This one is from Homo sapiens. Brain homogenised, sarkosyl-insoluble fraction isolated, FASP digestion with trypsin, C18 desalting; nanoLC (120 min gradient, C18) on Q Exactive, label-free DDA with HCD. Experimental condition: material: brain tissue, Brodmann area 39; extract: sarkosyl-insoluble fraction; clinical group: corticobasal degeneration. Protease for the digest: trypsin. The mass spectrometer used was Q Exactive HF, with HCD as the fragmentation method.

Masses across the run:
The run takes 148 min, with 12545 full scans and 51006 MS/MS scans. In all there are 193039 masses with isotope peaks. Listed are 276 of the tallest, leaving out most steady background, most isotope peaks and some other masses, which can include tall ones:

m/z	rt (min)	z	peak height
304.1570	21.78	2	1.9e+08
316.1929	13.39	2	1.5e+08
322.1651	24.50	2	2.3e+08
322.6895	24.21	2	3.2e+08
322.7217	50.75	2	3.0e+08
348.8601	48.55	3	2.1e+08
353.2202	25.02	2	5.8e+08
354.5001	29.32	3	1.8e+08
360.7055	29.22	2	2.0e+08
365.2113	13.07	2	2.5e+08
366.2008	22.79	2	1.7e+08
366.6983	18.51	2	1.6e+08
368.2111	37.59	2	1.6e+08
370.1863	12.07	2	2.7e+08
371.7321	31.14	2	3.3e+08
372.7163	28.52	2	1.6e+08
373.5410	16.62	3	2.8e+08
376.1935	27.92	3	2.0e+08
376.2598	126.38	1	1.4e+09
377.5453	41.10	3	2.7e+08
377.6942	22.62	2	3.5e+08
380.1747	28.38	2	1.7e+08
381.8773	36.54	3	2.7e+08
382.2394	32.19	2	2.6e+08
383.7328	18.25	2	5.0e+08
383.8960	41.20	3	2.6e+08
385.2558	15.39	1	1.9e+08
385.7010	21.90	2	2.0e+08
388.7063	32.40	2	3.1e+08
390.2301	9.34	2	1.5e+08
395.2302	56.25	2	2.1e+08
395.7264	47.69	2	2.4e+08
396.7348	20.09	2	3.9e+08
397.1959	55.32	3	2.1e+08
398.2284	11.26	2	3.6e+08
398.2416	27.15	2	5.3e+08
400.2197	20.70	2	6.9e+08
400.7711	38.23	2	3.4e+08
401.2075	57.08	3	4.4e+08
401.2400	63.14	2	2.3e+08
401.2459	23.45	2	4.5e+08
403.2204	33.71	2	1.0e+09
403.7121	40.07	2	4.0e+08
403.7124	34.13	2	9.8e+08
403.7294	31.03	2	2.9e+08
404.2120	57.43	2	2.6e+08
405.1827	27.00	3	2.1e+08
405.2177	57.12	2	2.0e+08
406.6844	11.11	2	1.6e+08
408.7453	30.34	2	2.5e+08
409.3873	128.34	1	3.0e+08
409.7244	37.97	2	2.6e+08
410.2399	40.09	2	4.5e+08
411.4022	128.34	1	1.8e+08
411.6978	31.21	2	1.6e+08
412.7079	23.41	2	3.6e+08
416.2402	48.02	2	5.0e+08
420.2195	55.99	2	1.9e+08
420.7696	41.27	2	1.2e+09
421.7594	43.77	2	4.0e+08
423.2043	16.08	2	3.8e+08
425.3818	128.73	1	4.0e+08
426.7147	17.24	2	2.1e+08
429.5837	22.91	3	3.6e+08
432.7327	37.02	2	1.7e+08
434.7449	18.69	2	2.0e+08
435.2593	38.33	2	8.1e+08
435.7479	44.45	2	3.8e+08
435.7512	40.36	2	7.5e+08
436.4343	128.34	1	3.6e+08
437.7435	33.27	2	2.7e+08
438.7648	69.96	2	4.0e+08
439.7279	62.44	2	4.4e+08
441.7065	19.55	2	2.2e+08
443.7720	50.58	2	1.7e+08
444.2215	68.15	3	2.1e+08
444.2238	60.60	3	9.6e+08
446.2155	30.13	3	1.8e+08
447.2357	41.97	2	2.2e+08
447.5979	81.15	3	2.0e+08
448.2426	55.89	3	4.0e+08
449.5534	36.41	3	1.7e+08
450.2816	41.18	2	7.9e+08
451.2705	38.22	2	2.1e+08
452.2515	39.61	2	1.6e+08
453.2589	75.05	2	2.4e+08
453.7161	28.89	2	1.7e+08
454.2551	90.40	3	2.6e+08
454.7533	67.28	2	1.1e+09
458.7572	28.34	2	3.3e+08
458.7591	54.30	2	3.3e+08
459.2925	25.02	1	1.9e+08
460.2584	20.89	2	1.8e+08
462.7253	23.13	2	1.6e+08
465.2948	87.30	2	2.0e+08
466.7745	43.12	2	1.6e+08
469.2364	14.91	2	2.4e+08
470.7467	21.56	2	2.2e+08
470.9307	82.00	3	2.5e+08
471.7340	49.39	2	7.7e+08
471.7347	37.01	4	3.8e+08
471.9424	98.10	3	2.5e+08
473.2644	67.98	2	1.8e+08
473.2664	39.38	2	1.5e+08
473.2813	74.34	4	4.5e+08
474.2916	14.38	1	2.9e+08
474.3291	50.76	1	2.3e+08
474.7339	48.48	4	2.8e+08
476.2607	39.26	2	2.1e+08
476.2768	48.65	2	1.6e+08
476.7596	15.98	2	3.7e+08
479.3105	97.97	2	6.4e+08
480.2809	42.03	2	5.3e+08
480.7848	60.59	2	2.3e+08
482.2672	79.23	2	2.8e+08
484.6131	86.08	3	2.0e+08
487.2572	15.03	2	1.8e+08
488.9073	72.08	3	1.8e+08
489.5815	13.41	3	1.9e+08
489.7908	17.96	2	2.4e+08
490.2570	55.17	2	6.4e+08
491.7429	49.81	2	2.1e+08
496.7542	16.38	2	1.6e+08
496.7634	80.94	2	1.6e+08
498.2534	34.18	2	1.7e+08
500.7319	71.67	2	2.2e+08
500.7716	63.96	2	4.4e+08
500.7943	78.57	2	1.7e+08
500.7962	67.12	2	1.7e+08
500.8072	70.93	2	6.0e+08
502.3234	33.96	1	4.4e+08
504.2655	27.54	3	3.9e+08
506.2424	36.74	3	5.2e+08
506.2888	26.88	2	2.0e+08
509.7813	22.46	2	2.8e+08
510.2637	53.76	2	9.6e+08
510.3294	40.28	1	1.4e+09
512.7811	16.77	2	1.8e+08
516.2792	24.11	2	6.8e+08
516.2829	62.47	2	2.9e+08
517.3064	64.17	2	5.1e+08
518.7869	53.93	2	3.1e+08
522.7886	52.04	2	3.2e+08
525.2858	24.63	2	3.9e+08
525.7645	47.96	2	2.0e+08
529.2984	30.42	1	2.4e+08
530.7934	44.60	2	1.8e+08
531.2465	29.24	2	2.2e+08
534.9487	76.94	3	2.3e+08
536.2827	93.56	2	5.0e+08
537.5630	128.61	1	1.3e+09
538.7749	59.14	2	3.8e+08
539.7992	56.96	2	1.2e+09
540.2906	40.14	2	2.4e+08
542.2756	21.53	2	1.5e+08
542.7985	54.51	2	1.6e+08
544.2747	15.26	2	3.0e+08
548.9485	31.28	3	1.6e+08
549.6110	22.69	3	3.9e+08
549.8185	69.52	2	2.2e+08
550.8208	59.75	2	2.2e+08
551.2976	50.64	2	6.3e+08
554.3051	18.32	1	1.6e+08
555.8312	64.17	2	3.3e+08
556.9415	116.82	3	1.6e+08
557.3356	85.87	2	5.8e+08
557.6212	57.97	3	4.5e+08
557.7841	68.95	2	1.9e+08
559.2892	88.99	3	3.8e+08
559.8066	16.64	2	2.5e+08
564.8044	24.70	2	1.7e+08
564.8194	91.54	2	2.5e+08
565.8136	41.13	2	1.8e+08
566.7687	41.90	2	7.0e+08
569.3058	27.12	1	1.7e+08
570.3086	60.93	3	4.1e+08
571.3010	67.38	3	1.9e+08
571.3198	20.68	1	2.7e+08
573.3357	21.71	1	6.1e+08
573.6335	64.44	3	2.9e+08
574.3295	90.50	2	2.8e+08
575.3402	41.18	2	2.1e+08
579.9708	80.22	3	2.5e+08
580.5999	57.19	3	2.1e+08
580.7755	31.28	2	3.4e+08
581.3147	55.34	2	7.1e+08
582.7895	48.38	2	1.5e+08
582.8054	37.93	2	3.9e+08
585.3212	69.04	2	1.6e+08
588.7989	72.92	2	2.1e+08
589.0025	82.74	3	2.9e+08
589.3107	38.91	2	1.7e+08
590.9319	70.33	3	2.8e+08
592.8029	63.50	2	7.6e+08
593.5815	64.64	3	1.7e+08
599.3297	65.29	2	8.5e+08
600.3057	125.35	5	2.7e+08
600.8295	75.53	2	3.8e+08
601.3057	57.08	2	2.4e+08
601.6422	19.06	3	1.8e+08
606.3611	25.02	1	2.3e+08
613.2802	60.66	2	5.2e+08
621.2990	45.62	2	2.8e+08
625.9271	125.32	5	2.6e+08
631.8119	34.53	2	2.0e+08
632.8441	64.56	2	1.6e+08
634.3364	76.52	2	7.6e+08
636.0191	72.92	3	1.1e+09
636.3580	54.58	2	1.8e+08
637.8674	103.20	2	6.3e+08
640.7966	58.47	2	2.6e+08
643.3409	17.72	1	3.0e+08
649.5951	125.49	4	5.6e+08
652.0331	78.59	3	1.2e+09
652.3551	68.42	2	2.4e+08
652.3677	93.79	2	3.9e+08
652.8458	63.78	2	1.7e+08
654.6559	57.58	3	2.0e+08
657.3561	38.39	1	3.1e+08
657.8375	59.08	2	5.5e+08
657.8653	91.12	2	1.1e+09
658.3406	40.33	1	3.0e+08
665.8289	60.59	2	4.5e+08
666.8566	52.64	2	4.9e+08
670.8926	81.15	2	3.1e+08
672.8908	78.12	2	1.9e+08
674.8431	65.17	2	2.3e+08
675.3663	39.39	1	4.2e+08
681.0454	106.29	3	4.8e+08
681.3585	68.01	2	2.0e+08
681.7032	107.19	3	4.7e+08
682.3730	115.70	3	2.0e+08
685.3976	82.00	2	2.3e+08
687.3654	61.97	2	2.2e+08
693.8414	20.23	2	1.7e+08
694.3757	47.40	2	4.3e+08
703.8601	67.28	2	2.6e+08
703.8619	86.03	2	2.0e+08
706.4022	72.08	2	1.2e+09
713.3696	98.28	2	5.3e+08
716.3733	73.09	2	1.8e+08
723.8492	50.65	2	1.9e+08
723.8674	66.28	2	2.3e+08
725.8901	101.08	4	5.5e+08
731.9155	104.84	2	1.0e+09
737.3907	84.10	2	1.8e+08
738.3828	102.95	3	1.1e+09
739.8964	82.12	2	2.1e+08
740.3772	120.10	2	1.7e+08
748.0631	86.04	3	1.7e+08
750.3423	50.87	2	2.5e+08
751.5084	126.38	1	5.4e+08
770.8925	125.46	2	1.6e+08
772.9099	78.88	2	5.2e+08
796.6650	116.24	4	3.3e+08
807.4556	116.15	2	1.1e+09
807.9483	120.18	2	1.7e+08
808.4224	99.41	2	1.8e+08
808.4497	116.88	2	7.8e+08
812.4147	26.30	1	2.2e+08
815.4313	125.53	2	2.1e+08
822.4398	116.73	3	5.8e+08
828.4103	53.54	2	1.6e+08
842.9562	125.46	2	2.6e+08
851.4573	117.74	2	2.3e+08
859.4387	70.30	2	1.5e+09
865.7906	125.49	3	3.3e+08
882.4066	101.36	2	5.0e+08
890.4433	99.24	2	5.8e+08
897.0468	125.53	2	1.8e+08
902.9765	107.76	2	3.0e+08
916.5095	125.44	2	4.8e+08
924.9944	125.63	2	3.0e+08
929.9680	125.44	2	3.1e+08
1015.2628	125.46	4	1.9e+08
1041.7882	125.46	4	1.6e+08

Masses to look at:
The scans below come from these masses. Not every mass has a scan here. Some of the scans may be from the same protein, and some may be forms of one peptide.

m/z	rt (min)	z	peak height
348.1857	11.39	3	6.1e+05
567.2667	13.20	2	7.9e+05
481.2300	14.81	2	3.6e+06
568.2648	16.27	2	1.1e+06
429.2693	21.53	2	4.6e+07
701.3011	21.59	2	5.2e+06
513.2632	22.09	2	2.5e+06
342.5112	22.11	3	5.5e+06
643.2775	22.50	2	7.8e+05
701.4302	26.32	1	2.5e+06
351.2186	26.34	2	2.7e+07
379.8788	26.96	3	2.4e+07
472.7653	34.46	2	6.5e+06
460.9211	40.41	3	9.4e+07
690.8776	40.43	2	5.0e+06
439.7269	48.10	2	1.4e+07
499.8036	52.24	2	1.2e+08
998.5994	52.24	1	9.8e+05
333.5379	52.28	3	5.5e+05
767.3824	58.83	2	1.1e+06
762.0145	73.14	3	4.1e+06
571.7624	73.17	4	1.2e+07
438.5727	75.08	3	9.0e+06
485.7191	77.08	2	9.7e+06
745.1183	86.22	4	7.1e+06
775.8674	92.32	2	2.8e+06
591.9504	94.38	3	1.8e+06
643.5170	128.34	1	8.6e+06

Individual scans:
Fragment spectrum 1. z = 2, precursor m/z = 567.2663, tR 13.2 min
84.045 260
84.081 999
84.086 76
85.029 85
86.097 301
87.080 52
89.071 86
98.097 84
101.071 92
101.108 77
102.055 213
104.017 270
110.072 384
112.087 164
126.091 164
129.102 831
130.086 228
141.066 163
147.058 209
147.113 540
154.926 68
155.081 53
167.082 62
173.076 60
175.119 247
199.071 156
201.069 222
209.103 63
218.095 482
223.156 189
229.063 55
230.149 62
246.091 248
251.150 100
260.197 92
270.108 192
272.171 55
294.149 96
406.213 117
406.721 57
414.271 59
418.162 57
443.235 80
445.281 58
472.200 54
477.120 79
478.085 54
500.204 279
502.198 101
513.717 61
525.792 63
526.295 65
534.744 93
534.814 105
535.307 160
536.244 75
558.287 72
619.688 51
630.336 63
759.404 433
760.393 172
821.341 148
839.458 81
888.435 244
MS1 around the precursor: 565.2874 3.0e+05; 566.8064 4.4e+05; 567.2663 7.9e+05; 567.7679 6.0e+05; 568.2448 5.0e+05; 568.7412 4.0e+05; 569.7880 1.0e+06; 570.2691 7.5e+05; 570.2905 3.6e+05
Peaks accounted for: E-H2O immonium (84.045), K-NH3 immonium (84.081), L/I immonium (86.097), Q immonium (101.071), K immonium (101.108), E immonium (102.055), y1-H2O (129.102), y1-NH3 (130.086), y1 (147.113), a2 (218.095), b2 (246.091), y2 (260.197), y4 (445.281), y7 (759.404), y8 (888.435)
Ranked matches:
1. AC[+71.0371]EGQENAIK | very high, 99%
Protein: Neuroendocrine convertase 1 (PCSK1, P29120)

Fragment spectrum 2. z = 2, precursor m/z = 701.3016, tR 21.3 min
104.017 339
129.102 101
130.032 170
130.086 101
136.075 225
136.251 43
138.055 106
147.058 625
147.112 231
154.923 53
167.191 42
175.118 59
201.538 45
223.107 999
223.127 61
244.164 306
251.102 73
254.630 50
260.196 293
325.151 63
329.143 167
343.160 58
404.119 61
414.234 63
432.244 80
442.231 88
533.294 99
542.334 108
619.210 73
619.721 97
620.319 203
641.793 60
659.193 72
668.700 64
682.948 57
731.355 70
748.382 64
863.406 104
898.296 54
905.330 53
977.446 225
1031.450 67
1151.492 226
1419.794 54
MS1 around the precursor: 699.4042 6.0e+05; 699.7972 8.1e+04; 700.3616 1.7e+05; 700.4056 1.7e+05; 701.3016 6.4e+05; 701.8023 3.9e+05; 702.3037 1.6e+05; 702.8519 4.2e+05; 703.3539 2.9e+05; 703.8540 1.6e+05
Peaks accounted for: y1-H2O (129.102), y1-NH3 (130.086), Y immonium (136.075), y1 (147.112), a2 (223.107), b2 (251.102), y2 (260.196), int. C[+71.0371]ND (404.119), y4-H2O (414.234), y4 (432.244), y5 (533.294), y6 (620.319), y7-NH3 (731.355), y7 (748.382), y8 (863.406), y9 (977.446), y10 (1151.492)
Ranked matches:
1. SYC[+71.0371]NDQSTGDIK | very high, 99%
Protein: Hypoxanthine-guanine phosphoribosyltransferase (HPRT1, P00492)

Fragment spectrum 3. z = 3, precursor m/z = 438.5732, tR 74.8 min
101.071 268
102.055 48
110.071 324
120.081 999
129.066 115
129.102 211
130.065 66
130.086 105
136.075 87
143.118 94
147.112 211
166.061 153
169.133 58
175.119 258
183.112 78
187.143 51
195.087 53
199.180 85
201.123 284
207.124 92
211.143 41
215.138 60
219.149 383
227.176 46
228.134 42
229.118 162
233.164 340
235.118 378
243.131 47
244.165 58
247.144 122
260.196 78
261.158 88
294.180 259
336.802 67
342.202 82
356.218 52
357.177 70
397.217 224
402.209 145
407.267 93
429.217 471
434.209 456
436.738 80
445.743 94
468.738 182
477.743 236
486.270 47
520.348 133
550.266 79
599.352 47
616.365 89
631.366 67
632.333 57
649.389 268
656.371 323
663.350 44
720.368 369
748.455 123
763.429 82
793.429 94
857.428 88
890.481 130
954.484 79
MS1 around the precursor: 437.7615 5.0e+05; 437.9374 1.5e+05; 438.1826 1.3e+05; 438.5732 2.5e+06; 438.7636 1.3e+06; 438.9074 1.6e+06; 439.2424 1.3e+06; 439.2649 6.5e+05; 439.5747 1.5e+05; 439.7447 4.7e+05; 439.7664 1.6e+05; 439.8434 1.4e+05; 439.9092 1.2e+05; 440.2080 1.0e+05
Peaks accounted for: H immonium (110.071), F immonium (120.081), y1 (175.119), a2 (219.149), b2 (247.144), y7-CH4SO^2+ (397.217), y7^2+ (429.217), y8-CH4SO^2+ (445.743), y8-H2O^2+ (468.738), y8^2+ (477.743), y4-CH4SO (486.270), y4 (550.266), y5-CH4SO (599.352), y6-CH4SO (656.371), y5 (663.350), y6 (720.368), y7-CH4SO (793.429), y7 (857.428), y8-CH4SO (890.481), y8 (954.484)
Ranked matches:
1. VFIPHGLIM[+15.9949]DR | very high, 99%
Protein: Hypoxanthine-guanine phosphoribosyltransferase (HPRT1, P00492)

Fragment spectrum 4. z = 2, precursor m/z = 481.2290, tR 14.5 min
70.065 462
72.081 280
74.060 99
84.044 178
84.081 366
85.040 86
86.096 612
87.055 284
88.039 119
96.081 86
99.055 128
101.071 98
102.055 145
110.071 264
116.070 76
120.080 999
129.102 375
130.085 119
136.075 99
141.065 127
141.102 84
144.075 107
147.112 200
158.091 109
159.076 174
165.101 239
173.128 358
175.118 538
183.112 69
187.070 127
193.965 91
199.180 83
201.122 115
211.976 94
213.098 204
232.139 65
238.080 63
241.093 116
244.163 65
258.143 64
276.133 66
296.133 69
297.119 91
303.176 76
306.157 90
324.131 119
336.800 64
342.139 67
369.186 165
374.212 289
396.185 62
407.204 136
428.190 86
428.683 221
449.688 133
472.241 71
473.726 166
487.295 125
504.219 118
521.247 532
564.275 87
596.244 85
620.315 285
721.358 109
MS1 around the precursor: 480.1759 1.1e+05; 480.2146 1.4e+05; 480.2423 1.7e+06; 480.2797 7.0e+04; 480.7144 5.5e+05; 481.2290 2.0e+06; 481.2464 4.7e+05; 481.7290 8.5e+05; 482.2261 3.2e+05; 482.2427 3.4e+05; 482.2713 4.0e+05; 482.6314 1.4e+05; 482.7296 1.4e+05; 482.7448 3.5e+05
Peaks accounted for: E-H2O immonium (84.044), L/I immonium (86.096), N immonium (87.055), E immonium (102.055), y1-NH3 (158.091), a2 (159.076), y1 (175.118), b2 (187.070), y2 (232.139), y3 (303.176), y4 (374.212), y5 (487.295)
Ranked matches:
1. GENC[+71.0371]IAAGR | very high, 99%
Protein: Cytosolic 10-formyltetrahydrofolate dehydrogenase (ALDH1L1, O75891) (or a close relative)

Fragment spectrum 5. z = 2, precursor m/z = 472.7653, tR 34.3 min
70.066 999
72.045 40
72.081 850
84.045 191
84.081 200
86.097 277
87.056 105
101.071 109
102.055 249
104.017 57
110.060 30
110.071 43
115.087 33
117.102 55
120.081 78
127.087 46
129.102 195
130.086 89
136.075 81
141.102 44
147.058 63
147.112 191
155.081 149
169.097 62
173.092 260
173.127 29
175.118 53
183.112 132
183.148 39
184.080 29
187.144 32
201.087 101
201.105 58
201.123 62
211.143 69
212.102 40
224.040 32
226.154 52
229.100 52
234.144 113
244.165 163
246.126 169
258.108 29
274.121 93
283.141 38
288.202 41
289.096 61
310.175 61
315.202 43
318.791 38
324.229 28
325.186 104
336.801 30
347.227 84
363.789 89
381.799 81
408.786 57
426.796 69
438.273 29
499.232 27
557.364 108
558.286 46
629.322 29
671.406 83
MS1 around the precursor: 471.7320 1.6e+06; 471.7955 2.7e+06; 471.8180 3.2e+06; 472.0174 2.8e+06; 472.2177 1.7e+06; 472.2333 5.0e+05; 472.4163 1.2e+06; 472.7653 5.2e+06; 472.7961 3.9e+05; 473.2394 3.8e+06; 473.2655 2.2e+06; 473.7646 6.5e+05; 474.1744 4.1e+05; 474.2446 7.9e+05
Peaks accounted for: P immonium (70.066), V immonium (72.081), K-NH3 immonium (84.081), L/I immonium (86.097), N immonium (87.056), y1-H2O (129.102), y1-NH3 (130.086), y1 (147.112), int. IS-CO (173.127), int. IS-H2O (183.112), int. PI-CO (183.148), int. IS (201.123), int. PI (211.143), int. NP (212.102), y2 (234.144), a2 (246.126), b2 (274.121), int. C[+71.0371]N (289.096), int. PII (324.229), int. NPI (325.186), y3 (347.227), int. C[+71.0371]NPI (499.232), y5 (557.364), y6 (671.406)
Ranked matches:
1. VC[+71.0371]NPIISK | very high, 99%
Protein: Heat shock-related 70 kDa protein 2 (HSPA2, P54652)

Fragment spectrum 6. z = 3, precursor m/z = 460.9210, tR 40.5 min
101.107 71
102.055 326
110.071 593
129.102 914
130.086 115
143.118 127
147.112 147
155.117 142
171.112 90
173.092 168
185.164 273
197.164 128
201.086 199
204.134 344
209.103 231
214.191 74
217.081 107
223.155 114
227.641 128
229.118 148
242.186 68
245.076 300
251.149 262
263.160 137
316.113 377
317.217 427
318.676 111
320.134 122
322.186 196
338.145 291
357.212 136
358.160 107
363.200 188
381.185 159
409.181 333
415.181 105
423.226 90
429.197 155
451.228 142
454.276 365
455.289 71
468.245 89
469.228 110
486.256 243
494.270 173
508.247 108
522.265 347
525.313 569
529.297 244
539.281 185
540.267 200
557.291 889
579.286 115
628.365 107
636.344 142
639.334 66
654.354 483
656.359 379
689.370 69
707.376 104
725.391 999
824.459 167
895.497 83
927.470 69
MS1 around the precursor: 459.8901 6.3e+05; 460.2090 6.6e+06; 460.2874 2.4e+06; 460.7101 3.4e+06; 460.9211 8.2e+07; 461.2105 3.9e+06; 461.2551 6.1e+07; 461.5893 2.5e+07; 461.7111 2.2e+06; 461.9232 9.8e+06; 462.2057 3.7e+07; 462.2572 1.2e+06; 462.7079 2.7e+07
Peaks accounted for: a1 (101.107), E immonium (102.055), H immonium (110.071), y1-H2O (129.102), y1-NH3 (130.086), int. AV-CO (143.118), y1 (147.112), int. AV (171.112), int. EA-CO (173.092), int. EA (201.086), y2 (204.134), int. AH (209.103), a2 (214.191), int. DE-CO (217.081), int. HL-CO (223.155), y4^2+ (227.641), int. LD (229.118), b2 (242.186), int. DE (245.076), int. HL (251.149), y5^2+ (263.160), int. DEA (316.113), y3 (317.217), y6-H2O^2+ (318.676), int. EAH-H2O (320.134), int. AHL (322.186), int. EAH (338.145), b3 (357.212), int. LDE (358.160), y7^2+ (363.200), int. AEAH (409.181), int. DEAV (415.181), int. LDEA (429.197), int. EAHL (451.228), y4 (454.276), b4-H2O (468.245), b4-NH3 (469.228), b4 (486.256), y5 (525.313), a5 (529.297), b5-H2O (539.281), b5-NH3 (540.267), b5 (557.291), a6 (628.365), y6-H2O (636.344), b6-NH3 (639.334), y6 (654.354), b6 (656.359), y7-H2O (707.376), y7 (725.391), y8 (824.459), y9 (895.497), b9 (927.470)
Ranked matches:
1. KLDEAVAEAHLGK | very high, 99%
Protein: Adenosylhomocysteinase (AHCY, P23526)

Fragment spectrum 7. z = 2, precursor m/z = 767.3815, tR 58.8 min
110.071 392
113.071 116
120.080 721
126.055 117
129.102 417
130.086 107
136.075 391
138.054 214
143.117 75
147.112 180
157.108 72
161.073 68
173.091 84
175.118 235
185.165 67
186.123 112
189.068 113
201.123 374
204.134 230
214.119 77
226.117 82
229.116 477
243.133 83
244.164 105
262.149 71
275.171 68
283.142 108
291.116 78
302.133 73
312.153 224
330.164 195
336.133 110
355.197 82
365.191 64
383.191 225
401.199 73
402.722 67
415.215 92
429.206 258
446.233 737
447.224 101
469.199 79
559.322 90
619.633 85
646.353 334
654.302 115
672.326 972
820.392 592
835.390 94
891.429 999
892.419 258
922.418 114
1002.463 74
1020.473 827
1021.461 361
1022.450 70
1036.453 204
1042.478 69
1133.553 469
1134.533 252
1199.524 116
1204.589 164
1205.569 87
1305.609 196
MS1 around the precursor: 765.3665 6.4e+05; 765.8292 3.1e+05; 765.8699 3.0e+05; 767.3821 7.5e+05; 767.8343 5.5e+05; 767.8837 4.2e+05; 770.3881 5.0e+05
Peaks accounted for: y1-H2O (157.108), int. TA (173.091), y1 (175.118), a2 (201.123), b2 (229.116), int. LE (243.133), y2 (262.149), int. ETA (302.133), b3-H2O (312.153), b3 (330.164), b4-H2O (383.191), b4 (401.199), int. ETAL (415.215), y4-NH3 (429.206), y4 (446.233), y6 (646.353), y7 (820.392), y8 (891.429), y9-H2O (1002.463), y9 (1020.473), y10 (1133.553), y11 (1204.589)
Ranked matches:
1. VETALEAC[+71.0371]SLPSSR | very high, 99%
Protein: 1-phosphatidylinositol 4,5-bisphosphate phosphodiesterase beta-1 (PLCB1, Q9NQ66)

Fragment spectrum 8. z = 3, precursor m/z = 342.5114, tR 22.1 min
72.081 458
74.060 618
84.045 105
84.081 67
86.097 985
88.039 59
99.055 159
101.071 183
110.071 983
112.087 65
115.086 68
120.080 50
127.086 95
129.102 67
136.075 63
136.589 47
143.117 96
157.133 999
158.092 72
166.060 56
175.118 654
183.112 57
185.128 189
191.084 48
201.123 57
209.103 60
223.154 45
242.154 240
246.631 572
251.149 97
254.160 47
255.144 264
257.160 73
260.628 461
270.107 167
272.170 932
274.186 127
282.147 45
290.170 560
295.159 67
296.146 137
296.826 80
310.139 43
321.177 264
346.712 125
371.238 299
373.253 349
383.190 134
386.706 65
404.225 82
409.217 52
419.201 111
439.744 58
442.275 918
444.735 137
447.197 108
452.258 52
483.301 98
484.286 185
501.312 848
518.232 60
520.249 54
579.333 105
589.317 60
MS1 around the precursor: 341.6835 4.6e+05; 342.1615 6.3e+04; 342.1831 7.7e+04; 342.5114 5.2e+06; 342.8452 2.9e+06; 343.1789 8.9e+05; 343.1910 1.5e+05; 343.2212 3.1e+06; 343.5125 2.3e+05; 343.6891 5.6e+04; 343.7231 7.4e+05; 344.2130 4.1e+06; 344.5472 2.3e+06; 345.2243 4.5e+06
Peaks accounted for: V immonium (72.081), L/I immonium (86.097), D immonium (88.039), H immonium (110.071), R-NH3 immonium (112.087), y2^2+ (136.589), y1-NH3 (158.092), y1 (175.118), a2 (191.084), int. HA (209.103), int. LH-CO (223.154), int. LH (251.149), y2-H2O (254.160), y2-NH3 (255.144), b3-CH4SO (270.107), y2 (272.170), y5^2+ (290.170), precursor-CH4SO^3+ (321.177), y6^2+ (346.712), y3 (371.238), b4-CH4SO (383.190), y7^2+ (404.225), y8^2+ (439.744), y4 (442.275), b5-CH4SO (520.249), y5 (579.333)
Ranked matches:
1. M[+15.9949]ADLHAVPR | very high, 99%
Protein: Dihydropyrimidinase-related protein 3 (DPYSL3, Q14195)

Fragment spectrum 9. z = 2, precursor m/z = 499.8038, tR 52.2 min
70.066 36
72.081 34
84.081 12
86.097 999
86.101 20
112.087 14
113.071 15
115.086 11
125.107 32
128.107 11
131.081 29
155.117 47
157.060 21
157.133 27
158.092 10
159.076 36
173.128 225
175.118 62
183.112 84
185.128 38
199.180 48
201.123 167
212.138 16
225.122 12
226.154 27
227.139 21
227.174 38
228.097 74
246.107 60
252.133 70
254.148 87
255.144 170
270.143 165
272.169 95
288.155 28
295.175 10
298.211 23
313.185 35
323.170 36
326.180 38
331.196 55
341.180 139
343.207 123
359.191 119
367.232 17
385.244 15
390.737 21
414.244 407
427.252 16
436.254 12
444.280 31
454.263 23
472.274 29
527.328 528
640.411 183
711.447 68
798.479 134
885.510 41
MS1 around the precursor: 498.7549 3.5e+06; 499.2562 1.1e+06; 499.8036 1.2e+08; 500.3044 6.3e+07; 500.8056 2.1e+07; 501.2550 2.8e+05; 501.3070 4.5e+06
Peaks accounted for: P immonium (70.066), L/I immonium (86.097), R-NH3 immonium (112.087), int. SA-CO (131.081), int. AI-CO (157.133), y1-NH3 (158.092), int. SA (159.076), a2 (173.128), y1 (175.118), b2-H2O (183.112), int. AI (185.128), int. II-CO (199.180), b2 (201.123), int. II (227.174), int. SSA-H2O (228.097), int. SSA (246.107), y2-NH3 (255.144), b3-H2O (270.143), y2 (272.169), b3 (288.155), int. AII (298.211), y3-NH3 (326.180), a4 (331.196), b4-H2O (341.180), y3 (343.207), b4 (359.191), int. SAII (385.244), y8-H2O^2+ (390.737), y4 (414.244), a5 (444.280), b5-H2O (454.263), b5 (472.274), y5 (527.328), y6 (640.411), y7 (711.447), y8 (798.479), y9 (885.510)
Ranked matches:
1. LSSAIIAAPR | very high, 99%
Protein: Neurocan core protein (NCAN, O14594)

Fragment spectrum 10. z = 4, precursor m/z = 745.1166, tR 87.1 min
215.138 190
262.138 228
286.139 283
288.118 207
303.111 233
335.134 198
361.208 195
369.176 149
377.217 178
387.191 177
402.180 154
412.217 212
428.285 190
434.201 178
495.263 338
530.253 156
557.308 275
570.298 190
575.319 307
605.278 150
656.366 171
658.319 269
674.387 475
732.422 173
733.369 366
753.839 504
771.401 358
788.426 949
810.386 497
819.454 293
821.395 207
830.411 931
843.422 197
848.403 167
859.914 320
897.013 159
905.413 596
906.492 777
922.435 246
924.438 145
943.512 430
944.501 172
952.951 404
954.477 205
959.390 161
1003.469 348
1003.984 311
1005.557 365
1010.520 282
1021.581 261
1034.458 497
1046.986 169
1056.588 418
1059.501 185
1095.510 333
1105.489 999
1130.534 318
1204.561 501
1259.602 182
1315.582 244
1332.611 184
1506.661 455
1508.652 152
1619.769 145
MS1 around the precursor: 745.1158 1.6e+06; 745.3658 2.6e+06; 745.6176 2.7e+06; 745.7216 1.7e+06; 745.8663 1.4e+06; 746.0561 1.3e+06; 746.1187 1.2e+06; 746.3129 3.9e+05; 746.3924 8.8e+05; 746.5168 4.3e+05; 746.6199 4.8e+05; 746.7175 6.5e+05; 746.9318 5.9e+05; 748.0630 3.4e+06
Peaks accounted for: y2 (262.138), int. PST (286.139), int. TGE (288.118), int. C[+71.0371]Q (303.111), y3 (361.208), y10^3+ (369.176), b3 (377.217), int. C[+71.0371]QV (402.180), int. PTVN (412.217), b5-H2O (557.308), b5 (575.319), y5 (605.278), b6-H2O (656.366), b6 (674.387), y6 (733.369), y13^2+ (753.839), b7-NH3 (771.401), b7 (788.426), y14^2+ (810.386), y7 (848.403), y15^2+ (859.914), y8 (905.413), y16^2+ (924.438), y17^2+ (952.951), y18^2+ (1003.469), y9 (1034.458), y19^2+ (1046.986), y20^2+ (1095.510), y10 (1105.489), y11 (1204.561), b12 (1259.602), y12-NH3 (1315.582), y12 (1332.611), y13 (1506.661), y14 (1619.769)
Ranked matches:
1. KTFPTVNPSTGEVIC[+71.0371]QVAEGDKEDVDK | very high, 99%
Protein: Aldehyde dehydrogenase, mitochondrial (ALDH2, P05091)

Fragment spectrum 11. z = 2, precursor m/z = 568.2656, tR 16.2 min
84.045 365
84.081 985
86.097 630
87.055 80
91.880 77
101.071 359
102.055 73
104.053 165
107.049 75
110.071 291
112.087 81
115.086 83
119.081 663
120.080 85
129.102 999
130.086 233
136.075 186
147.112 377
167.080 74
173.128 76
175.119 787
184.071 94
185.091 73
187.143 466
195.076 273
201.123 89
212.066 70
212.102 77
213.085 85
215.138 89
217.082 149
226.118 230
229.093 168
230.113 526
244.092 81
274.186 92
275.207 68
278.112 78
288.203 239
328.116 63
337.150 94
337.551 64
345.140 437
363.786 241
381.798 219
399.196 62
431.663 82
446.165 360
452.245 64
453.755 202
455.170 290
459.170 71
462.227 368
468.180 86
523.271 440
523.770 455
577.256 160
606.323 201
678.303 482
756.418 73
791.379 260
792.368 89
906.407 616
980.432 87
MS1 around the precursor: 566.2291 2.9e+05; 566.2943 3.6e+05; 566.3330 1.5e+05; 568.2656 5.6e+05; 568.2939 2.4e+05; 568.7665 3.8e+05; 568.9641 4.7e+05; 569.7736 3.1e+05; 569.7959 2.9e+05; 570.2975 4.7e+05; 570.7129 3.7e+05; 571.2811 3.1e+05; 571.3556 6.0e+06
Peaks accounted for: E-H2O immonium (84.045), L/I immonium (86.097), Q immonium (101.071), E immonium (102.055), R-NH3 immonium (112.087), y1 (175.119), b2-H2O (212.102), b2-NH3 (213.085), b2 (230.113), b3-NH3 (328.116), b3 (345.140), y4 (462.227), y5 (577.256), y6 (678.303), y7 (791.379), y8 (906.407)
Ranked matches:
1. TQDITDASER | very high, 99%
Protein: Neurocan core protein (NCAN, O14594)

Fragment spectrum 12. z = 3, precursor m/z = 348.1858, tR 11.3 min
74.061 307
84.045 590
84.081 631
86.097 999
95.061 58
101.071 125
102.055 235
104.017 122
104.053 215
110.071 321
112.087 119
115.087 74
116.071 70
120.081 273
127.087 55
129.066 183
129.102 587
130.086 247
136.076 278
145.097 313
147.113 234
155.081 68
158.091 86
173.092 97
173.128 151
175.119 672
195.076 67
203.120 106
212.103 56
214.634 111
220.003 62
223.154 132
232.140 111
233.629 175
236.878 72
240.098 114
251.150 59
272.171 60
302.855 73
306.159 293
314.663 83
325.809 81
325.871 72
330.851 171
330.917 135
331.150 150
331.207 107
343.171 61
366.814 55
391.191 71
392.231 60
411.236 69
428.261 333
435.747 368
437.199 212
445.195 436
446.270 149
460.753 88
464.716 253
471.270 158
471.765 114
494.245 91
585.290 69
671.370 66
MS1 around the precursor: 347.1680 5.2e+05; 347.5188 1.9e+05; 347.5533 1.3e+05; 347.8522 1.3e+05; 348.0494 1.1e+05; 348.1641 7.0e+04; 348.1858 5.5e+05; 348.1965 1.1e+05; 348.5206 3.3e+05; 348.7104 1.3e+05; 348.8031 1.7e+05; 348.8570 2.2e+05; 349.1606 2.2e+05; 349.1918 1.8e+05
Peaks accounted for: R-NH3 immonium (112.087), y1-NH3 (158.091), y1 (175.119), y4^2+ (214.634), b2 (331.150), y3 (331.207), y4-NH3 (411.236), y4 (428.261), b4 (445.195)
Ranked matches:
1. RC[+71.0371]GGPAPGVR picked at isotope +2 | very high, 98%
Protein: Neurocan core protein (NCAN, O14594)

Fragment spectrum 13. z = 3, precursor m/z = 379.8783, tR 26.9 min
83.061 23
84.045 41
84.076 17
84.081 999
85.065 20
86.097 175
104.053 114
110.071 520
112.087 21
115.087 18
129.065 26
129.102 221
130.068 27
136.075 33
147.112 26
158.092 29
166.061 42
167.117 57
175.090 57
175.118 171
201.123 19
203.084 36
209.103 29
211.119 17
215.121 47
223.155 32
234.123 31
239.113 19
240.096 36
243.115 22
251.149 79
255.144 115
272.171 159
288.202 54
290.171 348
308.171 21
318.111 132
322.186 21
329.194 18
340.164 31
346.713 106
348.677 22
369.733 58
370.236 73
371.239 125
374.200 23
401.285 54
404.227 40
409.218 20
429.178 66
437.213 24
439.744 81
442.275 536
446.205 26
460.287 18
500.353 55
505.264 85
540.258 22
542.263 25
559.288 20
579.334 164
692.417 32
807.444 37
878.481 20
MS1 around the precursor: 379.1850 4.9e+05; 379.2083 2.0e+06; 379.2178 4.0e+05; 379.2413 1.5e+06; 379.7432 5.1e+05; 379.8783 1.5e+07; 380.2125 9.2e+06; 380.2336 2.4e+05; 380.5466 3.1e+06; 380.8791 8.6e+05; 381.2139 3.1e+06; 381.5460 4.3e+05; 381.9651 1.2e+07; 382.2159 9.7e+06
Relative to scan 8, the neutral mass is about 112.10 Da heavier. Recurring here: that scan's y2, y3, y4, y5, y5^2+, y6^2+, y7^2+ and y8^2+.
Peaks accounted for: K-NH3 immonium (84.081), L/I immonium (86.097), M immonium (104.053), H immonium (110.071), R-NH3 immonium (112.087), y1-NH3 (158.092), int. MA-CO (175.090), y1 (175.118), int. MA (203.084), int. HA (209.103), int. LH-CO (223.155), b2-NH3 (243.115), int. LH (251.149), y2-NH3 (255.144), y2 (272.171), y5^2+ (290.171), int. HAV (308.171), int. MAD (318.111), int. LHA (322.186), b6-NH3^2+ (340.164), y6^2+ (346.713), b6^2+ (348.677), y3 (371.239), precursor-NH3^3+ (374.200), y7^2+ (404.227), b4-NH3 (429.178), int. ADLH (437.213), y8^2+ (439.744), y4 (442.275), b4 (446.205), y9^2+ (505.264), b5-NH3 (542.263), b5 (559.288), y5 (579.334), y6 (692.417), y7 (807.444), y8 (878.481)
Ranked matches:
1. KMADLHAVPR | very high, 99%
Protein: Dihydropyrimidinase-related protein 3 (DPYSL3, Q14195)

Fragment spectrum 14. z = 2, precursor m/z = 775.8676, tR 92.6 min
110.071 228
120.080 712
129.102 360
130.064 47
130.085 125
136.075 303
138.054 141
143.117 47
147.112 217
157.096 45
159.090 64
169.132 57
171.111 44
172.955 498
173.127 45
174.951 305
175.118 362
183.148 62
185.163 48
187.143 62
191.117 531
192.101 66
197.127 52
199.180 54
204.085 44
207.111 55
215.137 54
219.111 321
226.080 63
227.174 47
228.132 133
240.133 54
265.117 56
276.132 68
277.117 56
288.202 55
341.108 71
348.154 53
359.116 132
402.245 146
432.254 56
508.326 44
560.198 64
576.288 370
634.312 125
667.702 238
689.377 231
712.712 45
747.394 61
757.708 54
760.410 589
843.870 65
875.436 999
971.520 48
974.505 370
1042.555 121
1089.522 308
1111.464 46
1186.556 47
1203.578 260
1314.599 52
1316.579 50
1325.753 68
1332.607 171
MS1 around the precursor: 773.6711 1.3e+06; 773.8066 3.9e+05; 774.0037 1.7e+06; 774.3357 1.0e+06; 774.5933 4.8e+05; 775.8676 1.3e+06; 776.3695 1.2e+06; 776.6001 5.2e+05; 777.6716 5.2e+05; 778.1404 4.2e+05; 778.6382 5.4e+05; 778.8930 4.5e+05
Peaks accounted for: F immonium (120.080), y1 (175.118), a2 (191.117), b2 (219.111), int. NL (228.132), int. FE (277.117), y2 (288.202), int. END-H2O (341.108), b3 (348.154), int. END (359.116), y3 (402.245), b5-NH3 (560.198), y4 (576.288), y5 (689.377), y6 (760.410), y7 (875.436), y8 (974.505), y9 (1089.522), y10-NH3 (1186.556), y10 (1203.578), y11-H2O (1314.599), y11 (1332.607)
Ranked matches:
1. AFENDVDALC[+71.0371]NLR | very high, 99%
Protein: Propionyl-CoA carboxylase beta chain, mitochondrial (PCCB, P05166)

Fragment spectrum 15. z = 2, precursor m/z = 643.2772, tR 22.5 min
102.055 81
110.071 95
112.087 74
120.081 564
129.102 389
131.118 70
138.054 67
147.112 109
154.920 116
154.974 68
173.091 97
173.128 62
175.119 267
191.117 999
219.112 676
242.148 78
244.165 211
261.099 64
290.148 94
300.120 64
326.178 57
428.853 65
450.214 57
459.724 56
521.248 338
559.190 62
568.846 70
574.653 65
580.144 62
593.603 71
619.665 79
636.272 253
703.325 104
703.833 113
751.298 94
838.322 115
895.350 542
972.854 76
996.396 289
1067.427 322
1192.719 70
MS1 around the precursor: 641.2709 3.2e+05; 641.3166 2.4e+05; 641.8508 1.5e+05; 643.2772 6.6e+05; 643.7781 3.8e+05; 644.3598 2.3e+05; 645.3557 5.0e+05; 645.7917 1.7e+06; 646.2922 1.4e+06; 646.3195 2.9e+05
Peaks accounted for: R-NH3 immonium (112.087), F immonium (120.081), int. AT (173.091), y1 (175.119), a2 (191.117), b2 (219.112), b3 (290.148), y3 (450.214), y4 (521.248), y5 (636.272), y6 (751.298), y7 (838.322), y8 (895.350), y9 (996.396), y10 (1067.427)
Ranked matches:
1. AFATGSDDATC[+71.0371]R | very high, 99%
Protein: Guanine nucleotide-binding protein G(I)/G(S)/G(T) subunit beta-1 (GNB1, P62873) (or a close relative)

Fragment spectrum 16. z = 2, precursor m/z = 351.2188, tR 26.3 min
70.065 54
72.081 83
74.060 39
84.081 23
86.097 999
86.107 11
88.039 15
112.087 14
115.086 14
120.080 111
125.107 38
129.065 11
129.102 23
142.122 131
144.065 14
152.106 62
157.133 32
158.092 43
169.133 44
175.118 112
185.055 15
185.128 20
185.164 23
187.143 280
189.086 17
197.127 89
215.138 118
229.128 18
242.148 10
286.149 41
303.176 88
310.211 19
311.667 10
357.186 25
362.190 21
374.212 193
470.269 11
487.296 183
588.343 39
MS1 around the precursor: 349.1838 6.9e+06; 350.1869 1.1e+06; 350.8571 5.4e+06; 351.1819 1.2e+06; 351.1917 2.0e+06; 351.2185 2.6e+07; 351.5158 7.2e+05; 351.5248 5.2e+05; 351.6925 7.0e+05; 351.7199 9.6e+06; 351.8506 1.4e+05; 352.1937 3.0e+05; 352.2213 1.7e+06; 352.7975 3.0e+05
Peaks accounted for: T immonium (74.060), L/I immonium (86.097), R-NH3 immonium (112.087), int. AG (129.065), int. LA-CO (157.133), y1-NH3 (158.092), y1 (175.118), int. LA (185.128), a2 (187.143), b2-H2O (197.127), b2 (215.138), y2-NH3 (229.128), int. LAG (242.148), y3-NH3 (286.149), y3 (303.176), b3-H2O (310.211), y4-NH3 (357.186), y4 (374.212), y5-NH3 (470.269), y5 (487.296), y6 (588.343)
Ranked matches:
1. LTLAGAR | very high, 99%
Protein: Neurocan core protein (NCAN, O14594)

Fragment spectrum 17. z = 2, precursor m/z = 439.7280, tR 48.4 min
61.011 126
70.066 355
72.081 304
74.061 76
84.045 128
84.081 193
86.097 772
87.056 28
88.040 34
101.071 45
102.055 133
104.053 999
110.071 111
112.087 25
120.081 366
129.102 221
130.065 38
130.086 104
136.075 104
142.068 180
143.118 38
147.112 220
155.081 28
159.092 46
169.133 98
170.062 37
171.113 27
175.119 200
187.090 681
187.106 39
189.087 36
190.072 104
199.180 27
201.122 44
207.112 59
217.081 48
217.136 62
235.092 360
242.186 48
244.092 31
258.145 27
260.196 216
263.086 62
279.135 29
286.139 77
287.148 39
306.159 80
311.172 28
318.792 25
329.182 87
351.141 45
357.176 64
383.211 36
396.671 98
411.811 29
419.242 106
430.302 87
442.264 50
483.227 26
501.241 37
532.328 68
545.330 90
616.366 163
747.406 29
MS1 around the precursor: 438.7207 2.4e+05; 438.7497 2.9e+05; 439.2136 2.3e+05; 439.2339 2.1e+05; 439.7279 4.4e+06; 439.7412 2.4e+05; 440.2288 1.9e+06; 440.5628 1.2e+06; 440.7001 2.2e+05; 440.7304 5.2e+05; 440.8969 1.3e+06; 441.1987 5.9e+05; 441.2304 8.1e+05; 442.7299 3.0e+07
Peaks accounted for: K-NH3 immonium (84.081), L/I immonium (86.097), M immonium (104.053), y1-H2O (129.102), y1-NH3 (130.086), y1 (147.112), a2 (235.092), y2-H2O (242.186), int. AN[+0.9840]G (244.092), y2 (260.196), b2 (263.086), int. N[+0.9840]GI (286.139), int. AN[+0.9840]GI (357.176), y4 (430.302), y5 (545.330), y6 (616.366), y7 (747.406)
Ranked matches:
1. MMAN[+0.9840]GILK | high, 95%
Protein: Adenosylhomocysteinase (AHCY, P23526)

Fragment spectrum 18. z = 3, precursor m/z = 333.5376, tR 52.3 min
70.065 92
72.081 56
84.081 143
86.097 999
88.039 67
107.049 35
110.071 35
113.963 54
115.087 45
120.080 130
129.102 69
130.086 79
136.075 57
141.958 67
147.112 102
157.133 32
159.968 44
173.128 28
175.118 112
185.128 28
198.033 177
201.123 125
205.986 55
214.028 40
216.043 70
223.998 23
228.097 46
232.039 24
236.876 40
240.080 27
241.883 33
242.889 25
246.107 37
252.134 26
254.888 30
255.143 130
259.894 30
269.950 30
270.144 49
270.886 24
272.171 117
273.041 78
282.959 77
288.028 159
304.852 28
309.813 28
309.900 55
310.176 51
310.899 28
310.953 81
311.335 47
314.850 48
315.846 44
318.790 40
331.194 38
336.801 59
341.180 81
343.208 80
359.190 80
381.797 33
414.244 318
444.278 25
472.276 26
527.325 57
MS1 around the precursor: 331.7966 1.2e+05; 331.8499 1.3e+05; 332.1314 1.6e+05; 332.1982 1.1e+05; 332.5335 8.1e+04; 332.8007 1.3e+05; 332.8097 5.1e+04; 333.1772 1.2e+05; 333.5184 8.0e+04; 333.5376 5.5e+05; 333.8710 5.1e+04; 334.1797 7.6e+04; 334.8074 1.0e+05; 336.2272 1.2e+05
Same neutral mass as scan 9, at another charge and at about the same time. Recurring here: that scan's b2, b4, b5, y1, y2, y3, y4 and y5.
Peaks accounted for: P immonium (70.065), L/I immonium (86.097), int. AI-CO (157.133), a2 (173.128), y1 (175.118), int. AI (185.128), b2 (201.123), int. SSA-H2O (228.097), int. SSA (246.107), y2-NH3 (255.143), b3-H2O (270.144), y2 (272.171), a4 (331.194), b4-H2O (341.180), y3 (343.208), b4 (359.190), y4 (414.244), a5 (444.278), b5 (472.276), y5 (527.325)
Ranked matches:
1. LSSAIIAAPR | very high, 99%
Protein: Neurocan core protein (NCAN, O14594)

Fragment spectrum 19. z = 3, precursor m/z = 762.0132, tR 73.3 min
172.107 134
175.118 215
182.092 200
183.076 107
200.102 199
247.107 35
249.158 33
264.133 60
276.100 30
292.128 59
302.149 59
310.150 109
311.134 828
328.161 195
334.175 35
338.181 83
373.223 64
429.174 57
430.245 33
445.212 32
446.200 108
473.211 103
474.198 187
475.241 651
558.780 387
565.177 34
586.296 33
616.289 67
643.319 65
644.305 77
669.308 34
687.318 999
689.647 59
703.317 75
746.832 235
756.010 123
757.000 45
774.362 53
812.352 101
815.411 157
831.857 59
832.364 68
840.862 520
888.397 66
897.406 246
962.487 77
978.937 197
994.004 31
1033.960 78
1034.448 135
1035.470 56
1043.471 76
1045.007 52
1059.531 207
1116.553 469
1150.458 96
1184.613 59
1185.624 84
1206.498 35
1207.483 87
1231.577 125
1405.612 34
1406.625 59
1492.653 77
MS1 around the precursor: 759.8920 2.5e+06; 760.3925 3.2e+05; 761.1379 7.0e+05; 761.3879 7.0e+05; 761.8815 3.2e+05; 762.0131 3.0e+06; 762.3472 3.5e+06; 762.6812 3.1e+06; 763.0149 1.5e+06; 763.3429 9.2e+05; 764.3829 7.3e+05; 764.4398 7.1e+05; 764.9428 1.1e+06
Peaks accounted for: a2 (172.107), y1 (175.118), b2-H2O (182.092), b2-NH3 (183.076), b2 (200.102), int. QY-CO (264.133), int. GMS (276.100), int. QY (292.128), int. LGM (302.149), b3-H2O (310.150), b3-NH3 (311.134), b3 (328.161), int. YLG (334.175), y2 (338.181), int. PFK (373.223), int. GPFK (430.245), b4-H2O (473.211), b4-NH3 (474.198), y3 (475.241), y9^2+ (558.780), b5-H2O (586.296), y10^2+ (616.289), b6-H2O (643.319), b6-NH3 (644.305), y5-H2O (669.308), y5 (687.318), y11^2+ (703.317), y12^2+ (746.832), precursor-H2O^3+ (756.010), b7-H2O (774.362), y13^2+ (812.352), y6 (815.411), y14-H2O^2+ (831.857), y14-H2O^2+ isotope (832.364), y14^2+ (840.862), y15-H2O^2+ (888.397), y15^2+ (897.406), y7 (962.487), y16^2+ (978.937), y17-H2O^2+ (1033.960), y17-NH3^2+ (1034.448), y8 (1059.531), y9 (1116.553), b10-H2O (1150.458), b11-H2O (1207.483), y10 (1231.577), y11 (1405.612), y11 isotope (1406.625), y12 (1492.653)
Ranked matches:
1. QAQYLGMSC[+71.0371]DGPFKPDHYR | very high, 99%
Protein: Adenosylhomocysteinase (AHCY, P23526)

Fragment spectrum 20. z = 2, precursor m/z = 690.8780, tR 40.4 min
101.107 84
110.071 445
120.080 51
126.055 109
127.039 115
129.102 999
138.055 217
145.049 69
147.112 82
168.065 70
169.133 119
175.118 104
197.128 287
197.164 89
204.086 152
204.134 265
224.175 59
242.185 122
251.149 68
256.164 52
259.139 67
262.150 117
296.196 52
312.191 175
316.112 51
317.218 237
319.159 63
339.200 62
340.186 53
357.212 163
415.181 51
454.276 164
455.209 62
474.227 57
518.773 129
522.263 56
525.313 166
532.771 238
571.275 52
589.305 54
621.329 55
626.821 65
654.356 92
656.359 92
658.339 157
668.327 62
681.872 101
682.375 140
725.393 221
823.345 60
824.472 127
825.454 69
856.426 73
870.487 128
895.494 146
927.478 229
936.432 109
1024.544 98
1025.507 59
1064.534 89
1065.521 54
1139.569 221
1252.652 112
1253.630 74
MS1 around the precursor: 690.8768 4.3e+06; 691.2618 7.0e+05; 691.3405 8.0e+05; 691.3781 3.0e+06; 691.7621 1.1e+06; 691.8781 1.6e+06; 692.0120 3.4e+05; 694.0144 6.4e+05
The same neutral mass as scan 6, in a different charge state and at about the same time. The peaks in common include that scan's y1, y2, y3, y4, y5, y6, y7 and y9.
Peaks accounted for: a1 (101.107), H immonium (110.071), y1-H2O (129.102), y1 (147.112), y2 (204.134), b2-H2O (224.175), b2 (242.185), int. HL (251.149), int. DEA (316.112), y3 (317.218), b3-H2O (339.200), b3-NH3 (340.186), b3 (357.212), int. DEAV (415.181), y4 (454.276), y5 (525.313), b10^2+ (532.771), b11^2+ (589.305), y12^2+ (626.821), y6 (654.356), b6 (656.359), precursor-H2O^2+ (681.872), precursor-H2O^2+ isotope (682.375), y7 (725.393), y9 (895.494), b9 (927.478), y10 (1024.544), b10 (1064.534), y11 (1139.569), y12 (1252.652)
Ranked matches:
1. KLDEAVAEAHLGK | very high, 99%
Protein: Adenosylhomocysteinase (AHCY, P23526)

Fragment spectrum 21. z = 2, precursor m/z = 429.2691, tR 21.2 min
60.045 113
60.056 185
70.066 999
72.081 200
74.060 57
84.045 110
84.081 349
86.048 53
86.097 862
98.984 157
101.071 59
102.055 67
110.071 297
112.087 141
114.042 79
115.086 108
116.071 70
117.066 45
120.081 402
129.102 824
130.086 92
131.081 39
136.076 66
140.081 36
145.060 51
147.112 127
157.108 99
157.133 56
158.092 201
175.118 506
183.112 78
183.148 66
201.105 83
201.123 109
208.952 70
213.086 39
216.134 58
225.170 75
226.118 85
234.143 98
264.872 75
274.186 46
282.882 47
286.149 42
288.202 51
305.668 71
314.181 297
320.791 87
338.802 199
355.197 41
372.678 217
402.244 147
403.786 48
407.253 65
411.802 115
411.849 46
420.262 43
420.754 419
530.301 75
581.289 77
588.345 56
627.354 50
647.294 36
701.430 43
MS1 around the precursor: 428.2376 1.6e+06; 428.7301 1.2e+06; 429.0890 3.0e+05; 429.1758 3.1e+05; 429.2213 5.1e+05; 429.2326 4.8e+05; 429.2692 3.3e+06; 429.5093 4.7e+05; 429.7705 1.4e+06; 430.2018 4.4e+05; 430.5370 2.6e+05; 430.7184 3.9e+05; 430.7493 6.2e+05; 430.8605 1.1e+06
Peaks accounted for: T immonium (74.060), L/I immonium (86.097), R-NH3 immonium (112.087), y1-H2O (157.108), y1-NH3 (158.092), y1 (175.118), y3-NH3 (286.149), precursor-H2O^2+ (420.262), precursor-NH3^2+ (420.754), y6 (588.345), y7 (701.430)
Ranked matches:
1. RLTLAGAR | high, 90%
Protein: Neurocan core protein (NCAN, O14594)

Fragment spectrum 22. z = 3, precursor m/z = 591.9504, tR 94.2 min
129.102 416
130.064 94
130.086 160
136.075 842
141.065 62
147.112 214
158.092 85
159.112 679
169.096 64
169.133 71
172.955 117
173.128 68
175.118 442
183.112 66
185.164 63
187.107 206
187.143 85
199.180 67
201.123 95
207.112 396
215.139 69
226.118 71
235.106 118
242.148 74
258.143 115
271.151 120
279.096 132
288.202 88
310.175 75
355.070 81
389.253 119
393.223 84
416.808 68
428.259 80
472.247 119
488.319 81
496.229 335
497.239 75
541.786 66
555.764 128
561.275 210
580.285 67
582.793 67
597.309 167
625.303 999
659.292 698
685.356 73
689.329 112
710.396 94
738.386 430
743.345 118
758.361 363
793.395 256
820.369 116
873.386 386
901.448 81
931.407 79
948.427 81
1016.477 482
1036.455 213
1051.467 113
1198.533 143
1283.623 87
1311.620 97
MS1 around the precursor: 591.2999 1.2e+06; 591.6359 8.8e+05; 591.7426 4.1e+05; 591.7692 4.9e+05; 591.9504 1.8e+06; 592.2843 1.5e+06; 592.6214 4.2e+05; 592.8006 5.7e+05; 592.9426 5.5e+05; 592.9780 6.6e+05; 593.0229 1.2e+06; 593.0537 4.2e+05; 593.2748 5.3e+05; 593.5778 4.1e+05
Peaks accounted for: Y immonium (136.075), y1-NH3 (158.092), y1 (175.118), int. PQ (226.118), b2 (271.151), int. YD (279.096), y3 (393.223), y4 (496.229), a5 (597.309), b5 (625.303), y5 (659.292), a6 (710.396), b6 (738.386), y12-H2O^2+ (743.345), y6 (758.361), y7 (873.386), b7 (901.448), b8 (1016.477), y8 (1036.455)
Ranked matches:
1. RNPQELYDVYCFAR | very high, 99%
Protein: Neurocan core protein (NCAN, O14594)

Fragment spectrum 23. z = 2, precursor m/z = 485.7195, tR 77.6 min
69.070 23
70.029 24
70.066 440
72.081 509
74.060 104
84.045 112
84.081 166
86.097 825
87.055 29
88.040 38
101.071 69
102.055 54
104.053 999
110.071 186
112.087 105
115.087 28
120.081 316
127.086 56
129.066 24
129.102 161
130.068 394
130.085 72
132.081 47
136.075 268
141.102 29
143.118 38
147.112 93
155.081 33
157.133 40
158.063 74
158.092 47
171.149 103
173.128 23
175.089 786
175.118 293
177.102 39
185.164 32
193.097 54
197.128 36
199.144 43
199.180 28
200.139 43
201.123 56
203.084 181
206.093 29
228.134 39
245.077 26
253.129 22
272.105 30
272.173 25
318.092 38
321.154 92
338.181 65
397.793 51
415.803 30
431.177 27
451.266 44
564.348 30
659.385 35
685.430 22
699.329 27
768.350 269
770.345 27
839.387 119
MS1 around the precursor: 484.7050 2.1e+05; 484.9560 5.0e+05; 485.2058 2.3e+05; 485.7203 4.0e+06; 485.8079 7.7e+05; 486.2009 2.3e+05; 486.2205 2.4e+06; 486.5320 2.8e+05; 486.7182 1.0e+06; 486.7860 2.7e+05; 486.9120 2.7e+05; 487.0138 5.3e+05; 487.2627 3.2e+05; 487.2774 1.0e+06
Peaks accounted for: nothing assigned
Ranked matches: none found

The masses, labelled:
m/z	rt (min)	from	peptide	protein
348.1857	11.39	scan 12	RC[+71.0371]GGPAPGVR picked at isotope +2	NCAN
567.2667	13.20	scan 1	AC[+71.0371]EGQENAIK	PCSK1
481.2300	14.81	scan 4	GENC[+71.0371]IAAGR	ALDH1L1 (or a close relative)
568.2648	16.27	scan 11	TQDITDASER	NCAN
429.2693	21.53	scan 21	RLTLAGAR	NCAN
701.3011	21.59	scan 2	SYC[+71.0371]NDQSTGDIK	HPRT1
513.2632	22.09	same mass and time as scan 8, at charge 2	M[+15.9949]ADLHAVPR	DPYSL3
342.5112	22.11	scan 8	M[+15.9949]ADLHAVPR	DPYSL3
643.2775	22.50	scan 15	AFATGSDDATC[+71.0371]R	GNB1 (or a close relative)
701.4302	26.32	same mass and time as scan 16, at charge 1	LTLAGAR	NCAN
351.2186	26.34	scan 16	LTLAGAR	NCAN
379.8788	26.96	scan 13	KMADLHAVPR	DPYSL3
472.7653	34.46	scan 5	VC[+71.0371]NPIISK	HSPA2
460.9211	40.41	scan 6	KLDEAVAEAHLGK	AHCY
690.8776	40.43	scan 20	KLDEAVAEAHLGK	AHCY
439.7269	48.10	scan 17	MMAN[+0.9840]GILK	AHCY
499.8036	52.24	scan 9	LSSAIIAAPR	NCAN
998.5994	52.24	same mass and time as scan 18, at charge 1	LSSAIIAAPR	NCAN
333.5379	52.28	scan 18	LSSAIIAAPR	NCAN
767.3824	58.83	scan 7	VETALEAC[+71.0371]SLPSSR	PLCB1
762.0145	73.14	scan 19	QAQYLGMSC[+71.0371]DGPFKPDHYR	AHCY
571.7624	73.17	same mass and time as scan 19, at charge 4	QAQYLGMSC[+71.0371]DGPFKPDHYR	AHCY
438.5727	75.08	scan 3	VFIPHGLIM[+15.9949]DR	HPRT1
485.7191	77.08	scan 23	unknown	-
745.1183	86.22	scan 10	KTFPTVNPSTGEVIC[+71.0371]QVAEGDKEDVDK	ALDH2
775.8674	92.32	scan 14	AFENDVDALC[+71.0371]NLR	PCCB
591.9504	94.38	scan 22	RNPQELYDVYCFAR	NCAN
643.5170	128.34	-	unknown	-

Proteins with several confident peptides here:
- Scans 2 and 3: 2 peptides of Hypoxanthine-guanine phosphoribosyltransferase (HPRT1, P00492). These scans cover residues 35-45 and 104-115 of its 218 residues.
- Scans 6, 17, 19 and 20: 3 peptides of Adenosylhomocysteinase (AHCY, P23526). These scans cover residues 167-174, 389-401 and 413-431 of its 432 residues.
- Scans 8 and 13: 2 peptides of Dihydropyrimidinase-related protein 3 (DPYSL3, Q14195). These scans cover residues 487-496 of its 570 residues.
- Scans 9, 11, 12, 16, 18, 21 and 22: 6 peptides of Neurocan core protein (NCAN, O14594). These scans cover residues 26-35, 184-193, 243-256, 270-277 and 324-333 of its 1321 residues.